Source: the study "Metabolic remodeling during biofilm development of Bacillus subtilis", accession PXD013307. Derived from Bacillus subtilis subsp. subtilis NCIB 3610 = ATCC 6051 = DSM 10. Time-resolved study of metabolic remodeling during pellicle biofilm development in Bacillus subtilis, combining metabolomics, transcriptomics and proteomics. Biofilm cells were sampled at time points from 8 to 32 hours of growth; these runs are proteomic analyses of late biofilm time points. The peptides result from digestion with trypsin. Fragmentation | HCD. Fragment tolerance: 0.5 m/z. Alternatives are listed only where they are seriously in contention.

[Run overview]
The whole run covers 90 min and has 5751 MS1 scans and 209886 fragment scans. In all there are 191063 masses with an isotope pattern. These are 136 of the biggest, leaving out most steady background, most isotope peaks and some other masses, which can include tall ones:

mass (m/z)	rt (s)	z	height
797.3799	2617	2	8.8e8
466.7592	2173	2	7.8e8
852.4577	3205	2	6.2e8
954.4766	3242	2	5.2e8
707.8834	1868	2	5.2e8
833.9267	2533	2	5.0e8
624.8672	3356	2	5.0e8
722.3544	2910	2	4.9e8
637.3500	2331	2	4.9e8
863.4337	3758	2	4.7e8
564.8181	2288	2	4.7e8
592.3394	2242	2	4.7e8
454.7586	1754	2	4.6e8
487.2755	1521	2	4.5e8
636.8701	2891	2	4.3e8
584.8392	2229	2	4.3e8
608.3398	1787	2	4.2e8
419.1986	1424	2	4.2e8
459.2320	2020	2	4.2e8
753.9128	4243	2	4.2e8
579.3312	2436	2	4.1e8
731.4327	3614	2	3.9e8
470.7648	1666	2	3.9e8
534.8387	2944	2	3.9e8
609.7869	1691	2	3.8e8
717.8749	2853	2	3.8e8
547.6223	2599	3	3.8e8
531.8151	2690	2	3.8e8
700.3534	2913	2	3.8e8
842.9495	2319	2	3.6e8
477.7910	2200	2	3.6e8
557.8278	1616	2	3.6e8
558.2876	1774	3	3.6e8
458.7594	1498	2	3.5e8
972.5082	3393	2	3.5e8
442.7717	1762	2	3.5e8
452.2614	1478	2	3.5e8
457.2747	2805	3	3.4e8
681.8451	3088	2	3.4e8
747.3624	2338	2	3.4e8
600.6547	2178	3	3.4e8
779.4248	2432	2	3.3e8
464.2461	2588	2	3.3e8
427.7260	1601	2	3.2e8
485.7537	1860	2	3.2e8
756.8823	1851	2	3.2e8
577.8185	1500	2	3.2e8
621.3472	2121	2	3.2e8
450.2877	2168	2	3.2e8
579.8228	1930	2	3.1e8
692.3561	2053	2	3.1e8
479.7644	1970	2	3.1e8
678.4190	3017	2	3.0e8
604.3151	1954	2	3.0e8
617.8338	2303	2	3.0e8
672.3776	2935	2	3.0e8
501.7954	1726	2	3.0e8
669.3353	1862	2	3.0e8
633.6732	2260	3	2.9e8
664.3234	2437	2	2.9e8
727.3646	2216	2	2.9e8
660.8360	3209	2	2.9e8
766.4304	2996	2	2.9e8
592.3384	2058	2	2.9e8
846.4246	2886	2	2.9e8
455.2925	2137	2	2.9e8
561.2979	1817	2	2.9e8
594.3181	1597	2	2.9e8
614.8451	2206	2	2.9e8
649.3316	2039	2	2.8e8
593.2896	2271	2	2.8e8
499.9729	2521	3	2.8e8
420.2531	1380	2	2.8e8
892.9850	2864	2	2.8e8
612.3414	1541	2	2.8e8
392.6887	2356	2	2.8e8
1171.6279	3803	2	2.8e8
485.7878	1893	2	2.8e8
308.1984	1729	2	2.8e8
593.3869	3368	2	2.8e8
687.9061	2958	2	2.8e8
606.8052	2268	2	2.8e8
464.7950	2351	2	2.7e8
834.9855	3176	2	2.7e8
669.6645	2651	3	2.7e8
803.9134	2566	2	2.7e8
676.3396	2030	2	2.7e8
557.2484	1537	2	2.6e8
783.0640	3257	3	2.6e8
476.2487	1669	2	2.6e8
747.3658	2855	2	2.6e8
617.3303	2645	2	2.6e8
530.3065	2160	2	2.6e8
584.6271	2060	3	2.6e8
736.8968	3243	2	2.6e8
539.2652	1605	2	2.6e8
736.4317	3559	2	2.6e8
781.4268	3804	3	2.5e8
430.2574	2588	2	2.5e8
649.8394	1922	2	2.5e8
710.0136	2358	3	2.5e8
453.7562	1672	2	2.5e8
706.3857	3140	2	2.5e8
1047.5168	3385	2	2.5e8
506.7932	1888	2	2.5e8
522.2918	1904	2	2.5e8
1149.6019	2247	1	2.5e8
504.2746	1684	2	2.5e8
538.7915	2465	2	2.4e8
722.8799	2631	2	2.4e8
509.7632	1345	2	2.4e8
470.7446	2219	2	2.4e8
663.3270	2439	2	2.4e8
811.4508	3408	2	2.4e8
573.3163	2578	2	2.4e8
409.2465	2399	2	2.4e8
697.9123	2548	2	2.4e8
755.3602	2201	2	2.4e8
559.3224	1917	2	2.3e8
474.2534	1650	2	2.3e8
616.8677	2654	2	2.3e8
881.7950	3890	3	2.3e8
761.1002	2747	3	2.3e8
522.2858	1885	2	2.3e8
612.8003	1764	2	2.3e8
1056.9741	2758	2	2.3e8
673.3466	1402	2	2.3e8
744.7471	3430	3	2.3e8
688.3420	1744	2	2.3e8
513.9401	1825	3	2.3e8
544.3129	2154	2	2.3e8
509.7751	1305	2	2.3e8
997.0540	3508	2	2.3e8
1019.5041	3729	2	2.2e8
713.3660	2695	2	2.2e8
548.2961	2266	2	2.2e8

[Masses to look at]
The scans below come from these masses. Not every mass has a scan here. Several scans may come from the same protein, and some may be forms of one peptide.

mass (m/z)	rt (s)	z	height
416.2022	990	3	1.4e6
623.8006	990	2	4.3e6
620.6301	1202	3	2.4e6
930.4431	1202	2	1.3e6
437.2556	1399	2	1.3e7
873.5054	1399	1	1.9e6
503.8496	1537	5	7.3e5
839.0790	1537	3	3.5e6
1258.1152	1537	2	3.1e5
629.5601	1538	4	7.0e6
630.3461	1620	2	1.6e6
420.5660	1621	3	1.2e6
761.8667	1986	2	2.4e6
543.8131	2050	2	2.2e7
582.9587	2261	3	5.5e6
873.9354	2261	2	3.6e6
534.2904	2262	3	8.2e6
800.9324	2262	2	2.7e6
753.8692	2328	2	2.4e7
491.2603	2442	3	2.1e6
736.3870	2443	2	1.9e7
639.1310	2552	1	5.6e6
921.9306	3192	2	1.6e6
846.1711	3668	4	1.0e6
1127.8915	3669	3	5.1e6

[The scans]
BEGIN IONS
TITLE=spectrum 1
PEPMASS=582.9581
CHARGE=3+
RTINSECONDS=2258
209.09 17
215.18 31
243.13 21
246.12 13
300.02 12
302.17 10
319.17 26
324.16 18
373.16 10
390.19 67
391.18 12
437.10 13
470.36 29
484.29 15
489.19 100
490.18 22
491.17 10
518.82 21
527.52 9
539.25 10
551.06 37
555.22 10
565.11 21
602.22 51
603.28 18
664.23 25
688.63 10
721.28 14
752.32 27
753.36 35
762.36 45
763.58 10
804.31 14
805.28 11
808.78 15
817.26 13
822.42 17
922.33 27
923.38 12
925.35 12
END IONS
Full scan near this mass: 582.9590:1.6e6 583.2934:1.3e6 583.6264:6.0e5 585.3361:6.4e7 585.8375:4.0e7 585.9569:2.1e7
Potential peptides: {"AHDLNIGTYC[Carbamidomethyl]IVASGR": "99%"}
Assignments: 209.09 = b2; 302.17 = y3-NH3 or y6 2+; 319.17 = y3; 324.16 = b3; 373.16 = y4-NH3; 390.19 = y4; 391.18 = y4 M+1; 437.10 = b4; 484.29 = b9-H2O 2+; 489.19 = y5; 490.18 = y5 M+1; 551.06 = b5; 602.22 = y6; 603.28 = y6 M+1; 664.23 = b6; 721.28 = b7; 762.36 = y7; 804.31 = b8-H2O; 822.42 = b8; 925.35 = y8

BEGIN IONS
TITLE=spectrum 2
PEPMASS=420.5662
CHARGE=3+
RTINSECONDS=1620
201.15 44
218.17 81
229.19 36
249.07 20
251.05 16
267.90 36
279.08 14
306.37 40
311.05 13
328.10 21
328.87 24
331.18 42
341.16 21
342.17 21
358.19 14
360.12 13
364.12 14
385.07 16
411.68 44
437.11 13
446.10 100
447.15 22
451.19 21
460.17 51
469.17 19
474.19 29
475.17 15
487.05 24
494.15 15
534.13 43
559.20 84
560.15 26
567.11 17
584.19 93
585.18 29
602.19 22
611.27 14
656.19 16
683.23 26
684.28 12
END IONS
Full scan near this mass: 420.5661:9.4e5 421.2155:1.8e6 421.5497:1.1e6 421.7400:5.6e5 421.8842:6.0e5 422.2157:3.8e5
Potential peptides: {"ETKQDVIDIAK": "99%"}
Assignments: 218.17 = y2; 331.18 = y3; 341.16 = b3-H2O; 446.10 = y4; 447.15 = y4 M+1; 451.19 = y8 2+; 469.17 = b4-H2O; 487.05 = b4; 559.20 = y5; 560.15 = y5 M+1; 602.19 = b5

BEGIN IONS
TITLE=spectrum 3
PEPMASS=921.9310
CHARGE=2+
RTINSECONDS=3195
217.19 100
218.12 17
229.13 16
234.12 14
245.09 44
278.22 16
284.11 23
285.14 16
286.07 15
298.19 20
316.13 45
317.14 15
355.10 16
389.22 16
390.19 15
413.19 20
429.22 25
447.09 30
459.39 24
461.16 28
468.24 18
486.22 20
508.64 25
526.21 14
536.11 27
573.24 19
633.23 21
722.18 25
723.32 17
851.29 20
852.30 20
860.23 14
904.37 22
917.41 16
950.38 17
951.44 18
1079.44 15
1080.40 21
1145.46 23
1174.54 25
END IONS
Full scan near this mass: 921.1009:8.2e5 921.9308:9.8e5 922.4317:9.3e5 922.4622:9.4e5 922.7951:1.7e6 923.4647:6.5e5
Potential peptides: {"MLSDLGFEVESVEEMK": "99%"}
Assignments: 217.19 = a2; 245.09 = b2; 447.09 = b4; 536.11 = y4; 722.18 = y6; 851.29 = y7; 950.38 = y8; 1079.44 = y9

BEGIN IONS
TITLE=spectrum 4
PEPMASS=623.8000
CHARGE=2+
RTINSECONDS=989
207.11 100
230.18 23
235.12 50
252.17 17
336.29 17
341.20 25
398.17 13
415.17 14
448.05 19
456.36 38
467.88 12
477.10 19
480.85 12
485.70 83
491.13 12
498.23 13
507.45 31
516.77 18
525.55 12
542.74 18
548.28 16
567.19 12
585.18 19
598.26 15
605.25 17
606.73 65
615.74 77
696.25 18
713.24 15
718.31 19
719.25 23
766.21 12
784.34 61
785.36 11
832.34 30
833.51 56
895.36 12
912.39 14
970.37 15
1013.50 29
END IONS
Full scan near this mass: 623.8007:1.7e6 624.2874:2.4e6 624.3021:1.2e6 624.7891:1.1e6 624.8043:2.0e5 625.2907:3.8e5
Potential peptides: {"YNHNLNTSQR": "99%"}
Assignments: 398.17 = b3-NH3; 415.17 = b3; 485.70 = y8 2+; 491.13 = y4; 605.25 = y5; 615.74 = p-NH3 2+; 718.31 = y6; 832.34 = y7

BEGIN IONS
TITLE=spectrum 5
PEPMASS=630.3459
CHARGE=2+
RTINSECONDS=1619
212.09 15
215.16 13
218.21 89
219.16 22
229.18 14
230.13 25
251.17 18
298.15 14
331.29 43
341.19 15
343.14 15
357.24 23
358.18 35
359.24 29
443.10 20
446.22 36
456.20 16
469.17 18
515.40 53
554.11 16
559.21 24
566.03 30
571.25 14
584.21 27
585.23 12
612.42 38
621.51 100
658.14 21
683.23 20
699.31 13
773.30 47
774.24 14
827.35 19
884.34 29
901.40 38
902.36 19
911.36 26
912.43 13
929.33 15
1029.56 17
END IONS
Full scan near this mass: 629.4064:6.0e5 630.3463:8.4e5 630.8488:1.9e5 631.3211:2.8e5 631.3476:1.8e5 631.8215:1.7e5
Same neutral mass as scan 2, in a different charge state and at about the same time. Shared peaks include that scan's y2, y3, y4 and y5.
Potential peptides: {"ETKQDVIDIAK": "99%"}
Assignments: 218.21 = y2; 331.29 = y3; 341.19 = b3-H2O; 446.22 = y4; 469.17 = b4-H2O; 515.40 = y9 2+; 559.21 = y5; 566.03 = y10 2+; 584.21 = b5-H2O; 621.51 = p-H2O 2+; 658.14 = y6; 683.23 = b6-H2O; 773.30 = y7; 774.24 = y7 M+1; 884.34 = y8-NH3; 901.40 = y8; 902.36 = y8 M+1; 911.36 = b8-H2O; 912.43 = b8-H2O M+1; 929.33 = b8; 1029.56 = y9

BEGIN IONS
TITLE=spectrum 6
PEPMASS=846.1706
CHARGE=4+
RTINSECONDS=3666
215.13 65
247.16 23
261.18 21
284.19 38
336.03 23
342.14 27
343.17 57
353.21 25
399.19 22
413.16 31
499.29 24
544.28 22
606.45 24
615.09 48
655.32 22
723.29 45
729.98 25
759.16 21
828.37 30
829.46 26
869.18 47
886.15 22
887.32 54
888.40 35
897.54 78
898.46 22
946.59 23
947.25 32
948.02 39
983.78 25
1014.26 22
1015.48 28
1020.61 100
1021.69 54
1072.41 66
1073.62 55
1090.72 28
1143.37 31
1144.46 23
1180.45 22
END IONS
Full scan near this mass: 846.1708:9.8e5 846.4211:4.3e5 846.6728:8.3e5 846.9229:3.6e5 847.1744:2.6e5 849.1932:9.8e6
Potential peptides: {"TLQPLGLYAANSIFVGDYLTTAGQEETEDHK": "99%"}
Assignments: 215.13 = b2; 284.19 = y2; 343.17 = b3; 399.19 = y3; 723.29 = b7; 729.98 = y13 2+; 869.18 = y15 2+; 887.32 = y7; 888.40 = y7 M+1; 897.54 = y16 2+; 947.25 = y17 2+; 1015.48 = y8; 1020.61 = y18 2+; 1072.41 = y9; 1143.37 = y10; 1144.46 = y10 M+1

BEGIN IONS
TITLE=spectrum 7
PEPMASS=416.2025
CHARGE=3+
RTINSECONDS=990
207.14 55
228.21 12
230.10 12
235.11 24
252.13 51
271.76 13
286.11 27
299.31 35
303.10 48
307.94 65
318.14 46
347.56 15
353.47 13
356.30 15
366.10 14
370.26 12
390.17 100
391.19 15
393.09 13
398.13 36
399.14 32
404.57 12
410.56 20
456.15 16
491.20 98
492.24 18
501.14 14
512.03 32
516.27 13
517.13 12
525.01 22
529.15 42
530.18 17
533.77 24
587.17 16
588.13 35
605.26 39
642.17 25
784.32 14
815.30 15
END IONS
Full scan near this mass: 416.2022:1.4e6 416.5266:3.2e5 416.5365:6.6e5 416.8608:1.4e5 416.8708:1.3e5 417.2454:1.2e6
Potential peptides: {"YNHNLNTSQR": "99%"}
Assignments: 286.11 = y2-NH3; 303.10 = y2; 390.17 = y3; 391.19 = y3 M+1; 398.13 = b3-NH3; 491.20 = y4; 492.24 = y4 M+1; 501.14 = a4; 529.15 = b4; 530.18 = b4 M+1; 605.26 = y5; 642.17 = b5; 815.30 = y7-NH3

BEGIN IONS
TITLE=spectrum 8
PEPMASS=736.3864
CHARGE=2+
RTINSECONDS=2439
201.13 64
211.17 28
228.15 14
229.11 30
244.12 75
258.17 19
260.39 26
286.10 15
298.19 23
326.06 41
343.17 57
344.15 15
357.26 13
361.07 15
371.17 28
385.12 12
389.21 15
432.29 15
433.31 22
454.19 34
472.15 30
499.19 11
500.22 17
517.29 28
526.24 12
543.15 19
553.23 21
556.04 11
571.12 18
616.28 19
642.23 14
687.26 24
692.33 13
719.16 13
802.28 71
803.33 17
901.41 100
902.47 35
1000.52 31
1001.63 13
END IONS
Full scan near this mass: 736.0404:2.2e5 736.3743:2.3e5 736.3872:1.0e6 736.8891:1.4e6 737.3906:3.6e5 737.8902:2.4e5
Potential peptides: {"EVDQVVDAVQEIK": "99%"}
Assignments: 201.13 = a2; 211.17 = b2-H2O; 229.11 = b2; 326.06 = b3-H2O; 371.17 = y3-H2O; 389.21 = y3; 454.19 = b4-H2O; 472.15 = b4; 499.19 = y4-H2O; 500.22 = y4-NH3; 517.29 = y4; 543.15 = a5; 553.23 = b5-H2O; 571.12 = b5; 616.28 = y5; 687.26 = y6; 802.28 = y7; 803.33 = y7 M+1; 901.41 = y8; 902.47 = y8 M+1; 1000.52 = y9; 1001.63 = y9 M+1

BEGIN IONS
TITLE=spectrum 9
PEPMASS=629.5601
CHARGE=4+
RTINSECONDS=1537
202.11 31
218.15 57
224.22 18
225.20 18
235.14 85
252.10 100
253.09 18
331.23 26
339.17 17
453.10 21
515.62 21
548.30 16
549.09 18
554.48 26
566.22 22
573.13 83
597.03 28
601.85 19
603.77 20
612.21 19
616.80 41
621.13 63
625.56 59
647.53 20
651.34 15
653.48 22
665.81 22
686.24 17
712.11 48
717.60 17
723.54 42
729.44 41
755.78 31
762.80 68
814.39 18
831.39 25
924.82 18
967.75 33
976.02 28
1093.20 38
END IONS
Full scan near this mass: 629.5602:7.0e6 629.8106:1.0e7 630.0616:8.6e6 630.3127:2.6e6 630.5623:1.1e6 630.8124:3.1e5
Potential peptides: {"NHSNITTSHTYDDRVNTVEIAK": "99%"}
Assignments: 218.15 = y2; 252.10 = b2; 331.23 = y3; 339.17 = b3; 453.10 = b4; 554.48 = y14 3+; 566.22 = b5; 686.24 = b12 2+ or b18 3+; 712.11 = y12 2+; 755.78 = y20 3+; 762.80 = y13 2+; 831.39 = y14 2+; 924.82 = y16 2+; 1093.20 = b19 2+

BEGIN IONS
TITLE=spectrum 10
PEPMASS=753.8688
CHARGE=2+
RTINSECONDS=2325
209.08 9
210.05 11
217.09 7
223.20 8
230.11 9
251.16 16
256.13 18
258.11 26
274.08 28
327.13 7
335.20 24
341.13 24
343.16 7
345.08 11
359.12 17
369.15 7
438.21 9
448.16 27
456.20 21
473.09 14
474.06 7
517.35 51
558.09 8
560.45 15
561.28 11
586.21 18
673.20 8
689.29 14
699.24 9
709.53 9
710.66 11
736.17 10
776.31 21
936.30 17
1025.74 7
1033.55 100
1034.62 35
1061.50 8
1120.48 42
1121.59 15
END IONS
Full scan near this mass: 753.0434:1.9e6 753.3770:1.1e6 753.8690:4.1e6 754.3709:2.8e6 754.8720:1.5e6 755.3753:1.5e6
Potential peptides: {"ESGLSPC[Carbamidomethyl]SGAIIGMK": "99%"}
Assignments: 217.09 = b2; 256.13 = b3-H2O; 274.08 = b3; 335.20 = y3; 345.08 = y7 2+; 359.12 = a4; 369.15 = b4-H2O; 448.16 = y4; 456.20 = b5-H2O; 517.35 = y10 2+; 689.29 = y7; 776.31 = y8; 936.30 = y9; 1033.55 = y10; 1034.62 = y10 M+1; 1120.48 = y11; 1121.59 = y11 M+1

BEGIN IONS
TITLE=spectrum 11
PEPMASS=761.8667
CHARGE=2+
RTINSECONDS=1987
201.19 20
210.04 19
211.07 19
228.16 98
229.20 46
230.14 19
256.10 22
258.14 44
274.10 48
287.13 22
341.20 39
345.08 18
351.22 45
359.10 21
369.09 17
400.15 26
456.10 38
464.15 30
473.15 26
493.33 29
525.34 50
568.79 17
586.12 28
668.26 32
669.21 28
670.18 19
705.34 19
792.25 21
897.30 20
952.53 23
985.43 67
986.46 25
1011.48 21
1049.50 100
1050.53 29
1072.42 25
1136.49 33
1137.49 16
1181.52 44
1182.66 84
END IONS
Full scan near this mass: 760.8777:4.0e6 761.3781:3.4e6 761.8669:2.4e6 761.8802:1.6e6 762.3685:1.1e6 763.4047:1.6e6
Relative to scan 10, the neutral mass is about 16.00 Da heavier. The peaks in common include that scan's b3. Moved by the same mass: scan 10's y3 to 351.22, y4 to 464.15, y7 to 705.34, y8 to 792.25, y9 to 952.53.
Potential peptides: {"ESGLSPC[Carbamidomethyl]SGAIIGM[Oxidation]K": "99%"}
Assignments: 256.10 = b3-H2O; 274.10 = b3; 351.22 = y3; 359.10 = a4; 369.09 = b4-H2O; 456.10 = b5-H2O; 464.15 = y4; 525.34 = y10 2+; 568.79 = y11 2+; 705.34 = y7; 792.25 = y8; 952.53 = y9; 1049.50 = y10; 1050.53 = y10 M+1; 1136.49 = y11; 1137.49 = y11 M+1

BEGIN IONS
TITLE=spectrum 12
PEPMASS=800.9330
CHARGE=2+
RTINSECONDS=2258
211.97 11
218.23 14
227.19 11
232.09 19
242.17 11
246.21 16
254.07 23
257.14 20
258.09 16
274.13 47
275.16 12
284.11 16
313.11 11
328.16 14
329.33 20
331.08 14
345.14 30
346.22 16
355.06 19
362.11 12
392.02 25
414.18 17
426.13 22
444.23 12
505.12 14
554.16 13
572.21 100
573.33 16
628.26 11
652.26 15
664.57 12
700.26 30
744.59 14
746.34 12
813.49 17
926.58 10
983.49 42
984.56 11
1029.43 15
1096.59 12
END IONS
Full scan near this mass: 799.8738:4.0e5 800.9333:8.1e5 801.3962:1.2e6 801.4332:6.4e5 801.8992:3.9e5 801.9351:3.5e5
Potential peptides: {"IC[Carbamidomethyl]AC[Carbamidomethyl]LGLLKPEQAK": "99%"}
Assignments: 218.23 = y2; 246.21 = a2; 274.13 = b2; 328.16 = y3-H2O; 345.14 = b3; 505.12 = b4; 554.16 = y5-H2O; 572.21 = y5; 573.33 = y5 M+1; 664.57 = y12 2+; 700.26 = y6; 744.59 = y13 2+; 813.49 = y7; 926.58 = y8; 983.49 = y9; 984.56 = y9 M+1; 1029.43 = b9; 1096.59 = y10

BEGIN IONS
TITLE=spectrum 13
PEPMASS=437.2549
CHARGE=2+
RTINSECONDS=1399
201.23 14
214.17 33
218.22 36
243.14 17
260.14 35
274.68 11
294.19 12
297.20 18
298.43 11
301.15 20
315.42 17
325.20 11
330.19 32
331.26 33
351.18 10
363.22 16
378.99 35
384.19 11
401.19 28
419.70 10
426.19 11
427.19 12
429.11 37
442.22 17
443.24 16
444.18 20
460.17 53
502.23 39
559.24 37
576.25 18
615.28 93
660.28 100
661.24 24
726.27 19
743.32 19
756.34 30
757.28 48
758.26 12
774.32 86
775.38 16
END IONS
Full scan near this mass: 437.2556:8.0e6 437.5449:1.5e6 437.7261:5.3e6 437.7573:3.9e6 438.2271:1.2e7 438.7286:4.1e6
Potential peptides: {"VNTVEIAK": "99%"}
Assignments: 214.17 = b2; 218.22 = y2; 297.20 = b3-H2O; 331.26 = y3; 442.22 = y4-H2O; 460.17 = y4; 559.24 = y5; 660.28 = y6; 661.24 = y6 M+1; 756.34 = y7-H2O; 774.32 = y7; 775.38 = y7 M+1

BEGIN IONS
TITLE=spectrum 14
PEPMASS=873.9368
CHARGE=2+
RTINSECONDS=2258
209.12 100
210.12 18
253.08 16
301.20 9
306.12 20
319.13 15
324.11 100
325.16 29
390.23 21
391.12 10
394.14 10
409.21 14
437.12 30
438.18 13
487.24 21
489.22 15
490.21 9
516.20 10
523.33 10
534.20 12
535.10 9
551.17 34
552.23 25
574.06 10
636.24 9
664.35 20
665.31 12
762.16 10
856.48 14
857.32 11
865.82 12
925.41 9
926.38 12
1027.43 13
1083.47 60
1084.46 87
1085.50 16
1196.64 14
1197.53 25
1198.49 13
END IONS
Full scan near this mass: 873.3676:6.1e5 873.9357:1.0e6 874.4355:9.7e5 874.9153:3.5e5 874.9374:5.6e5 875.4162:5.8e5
The same neutral mass as scan 1, in a different charge state and at about the same time. Shared peaks include scan 1's b3, b4, b5, b6, y3, y4, y5 and y8.
Potential peptides: {"AHDLNIGTYC[Carbamidomethyl]IVASGR": "99%"}
Assignments: 209.12 = b2; 301.20 = y3-H2O; 306.12 = b3-H2O; 319.13 = y3; 324.11 = b3; 390.23 = y4; 409.21 = a4; 437.12 = b4; 489.22 = y5; 523.33 = a5; 534.20 = b5-NH3; 551.17 = b5; 636.24 = a6; 664.35 = b6; 925.41 = y8; 1083.47 = y10; 1196.64 = y11

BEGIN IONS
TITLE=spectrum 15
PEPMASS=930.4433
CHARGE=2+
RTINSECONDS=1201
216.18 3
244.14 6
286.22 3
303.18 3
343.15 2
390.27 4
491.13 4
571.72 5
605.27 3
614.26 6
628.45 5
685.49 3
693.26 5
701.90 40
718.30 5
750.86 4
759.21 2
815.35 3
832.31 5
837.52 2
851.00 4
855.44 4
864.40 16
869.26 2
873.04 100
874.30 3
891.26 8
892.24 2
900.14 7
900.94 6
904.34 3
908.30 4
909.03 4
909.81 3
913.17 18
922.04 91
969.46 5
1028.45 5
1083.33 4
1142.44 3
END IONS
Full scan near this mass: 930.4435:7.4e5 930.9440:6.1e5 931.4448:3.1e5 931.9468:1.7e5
Compared with scan 7, this peptide measures about 613.29 Da heavier. Recurring here: that scan's y2, y3, y4 and y5. Shifted by that mass: that scan's b4 to 1142.44 (b10 here).
Potential peptides: {"DAGVDRYNHNLNTSQR": "99%"}
Assignments: 216.18 = a3; 244.14 = b3; 286.22 = y2-NH3; 303.18 = y2; 343.15 = b4; 390.27 = y3; 491.13 = y4; 605.27 = y5; 614.26 = b6; 701.90 = y11 2+; 718.30 = y6; 815.35 = y7-NH3; 832.31 = y7; 837.52 = y14 2+; 864.40 = y15-H2O 2+ or y15-NH3 2+; 873.04 = y15 2+; 874.30 = b8-NH3; 891.26 = b8; 892.24 = b8 M+1; 969.46 = y8; 1028.45 = b9; 1083.33 = y9; 1142.44 = b10

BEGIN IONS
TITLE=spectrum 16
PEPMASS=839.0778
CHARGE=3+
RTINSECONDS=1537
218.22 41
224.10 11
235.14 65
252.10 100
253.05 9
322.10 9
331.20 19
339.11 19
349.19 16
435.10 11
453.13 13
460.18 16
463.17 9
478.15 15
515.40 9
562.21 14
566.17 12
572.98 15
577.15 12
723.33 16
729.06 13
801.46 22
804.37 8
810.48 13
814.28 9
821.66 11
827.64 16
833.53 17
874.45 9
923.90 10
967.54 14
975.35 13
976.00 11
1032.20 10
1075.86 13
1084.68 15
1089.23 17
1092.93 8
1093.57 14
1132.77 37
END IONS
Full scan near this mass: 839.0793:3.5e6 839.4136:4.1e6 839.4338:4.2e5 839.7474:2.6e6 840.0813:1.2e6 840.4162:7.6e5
The same neutral mass as scan 9, at another charge and at about the same time. Shared peaks include scan 9's b2, b3, b4, b5, b19 2+, y2 and y3.
Potential peptides: {"NHSNITTSHTYDDRVNTVEIAK": "99%"}
Assignments: 218.22 = y2; 224.10 = a2; 235.14 = b2-NH3; 252.10 = b2; 322.10 = b3-NH3; 331.20 = y3; 339.11 = b3; 435.10 = b4-H2O; 453.13 = b4; 460.18 = y4; 515.40 = y9 2+; 566.17 = b5; 572.98 = y10 2+; 729.06 = b19 3+; 874.45 = y15 2+; 975.35 = y17 2+ or b9-NH3; 1032.20 = y18 2+; 1089.23 = y19 2+; 1092.93 = b19 2+; 1093.57 = b10; 1132.77 = y20 2+

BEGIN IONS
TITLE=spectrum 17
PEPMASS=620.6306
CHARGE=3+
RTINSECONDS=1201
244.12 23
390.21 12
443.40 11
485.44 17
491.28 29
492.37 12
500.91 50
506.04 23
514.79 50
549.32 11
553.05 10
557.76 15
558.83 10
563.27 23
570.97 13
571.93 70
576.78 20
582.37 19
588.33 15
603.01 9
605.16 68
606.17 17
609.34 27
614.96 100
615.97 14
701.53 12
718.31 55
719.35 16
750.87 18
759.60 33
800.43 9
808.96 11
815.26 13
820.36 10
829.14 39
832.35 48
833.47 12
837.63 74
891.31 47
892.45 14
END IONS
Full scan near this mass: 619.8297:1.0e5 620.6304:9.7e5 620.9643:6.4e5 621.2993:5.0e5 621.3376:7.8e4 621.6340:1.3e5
The same neutral mass as scan 15, at another charge and at about the same time. Shared peaks include scan 15's b3, b8, y3, y4, y5, y6, y7 and y14 2+.
Potential peptides: {"DAGVDRYNHNLNTSQR": "99%"}
Assignments: 244.12 = b3; 390.21 = y3; 485.44 = y8 2+; 491.28 = y4; 492.37 = y4 M+1; 514.79 = b9 2+; 571.93 = b10 2+; 582.37 = y15 3+; 605.16 = y5; 606.17 = y5 M+1; 718.31 = y6; 719.35 = y6 M+1; 759.60 = y12 2+; 808.96 = y13 2+; 832.35 = y7; 833.47 = y7 M+1; 837.63 = y14 2+; 891.31 = b8; 892.45 = b8 M+1

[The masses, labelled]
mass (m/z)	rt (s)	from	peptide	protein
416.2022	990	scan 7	YNHNLNTSQR	bioB
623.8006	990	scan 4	YNHNLNTSQR	bioB
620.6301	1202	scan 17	DAGVDRYNHNLNTSQR	bioB
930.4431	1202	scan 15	DAGVDRYNHNLNTSQR	bioB
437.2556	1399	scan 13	VNTVEIAK	bioB
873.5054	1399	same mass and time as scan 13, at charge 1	VNTVEIAK	bioB
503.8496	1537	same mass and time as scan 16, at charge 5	NHSNITTSHTYDDRVNTVEIAK	bioB
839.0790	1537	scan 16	NHSNITTSHTYDDRVNTVEIAK	bioB
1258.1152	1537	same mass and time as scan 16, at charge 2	NHSNITTSHTYDDRVNTVEIAK	bioB
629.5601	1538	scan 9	NHSNITTSHTYDDRVNTVEIAK	bioB
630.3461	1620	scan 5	ETKQDVIDIAK	bioB
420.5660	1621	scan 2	ETKQDVIDIAK	bioB
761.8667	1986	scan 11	ESGLSPC[Carbamidomethyl]SGAIIGM[Oxidation]K	bioB
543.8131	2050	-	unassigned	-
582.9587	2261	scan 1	AHDLNIGTYC[Carbamidomethyl]IVASGR	bioB
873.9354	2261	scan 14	AHDLNIGTYC[Carbamidomethyl]IVASGR	bioB
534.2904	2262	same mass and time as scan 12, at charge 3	IC[Carbamidomethyl]AC[Carbamidomethyl]LGLLKPEQAK	bioB
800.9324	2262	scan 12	IC[Carbamidomethyl]AC[Carbamidomethyl]LGLLKPEQAK	bioB
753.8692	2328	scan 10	ESGLSPC[Carbamidomethyl]SGAIIGMK	bioB
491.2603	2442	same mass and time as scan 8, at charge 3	EVDQVVDAVQEIK	bioB
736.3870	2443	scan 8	EVDQVVDAVQEIK	bioB
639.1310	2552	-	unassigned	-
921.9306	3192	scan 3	MLSDLGFEVESVEEMK	bioB
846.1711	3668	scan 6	TLQPLGLYAANSIFVGDYLTTAGQEETEDHK	bioB
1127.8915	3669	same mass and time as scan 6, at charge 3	TLQPLGLYAANSIFVGDYLTTAGQEETEDHK	bioB

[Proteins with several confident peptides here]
- Scans 1, 2, 3, 4, 5, 6, 7, 8, 9, 10, 11, 12, 13, 14, 15, 16 and 17: 11 peptides of Biotin synthase (bioB, P53557). These scans cover residues 100-115, 121-133, 140-153, 157-220 and 282-328 of its 335 residues.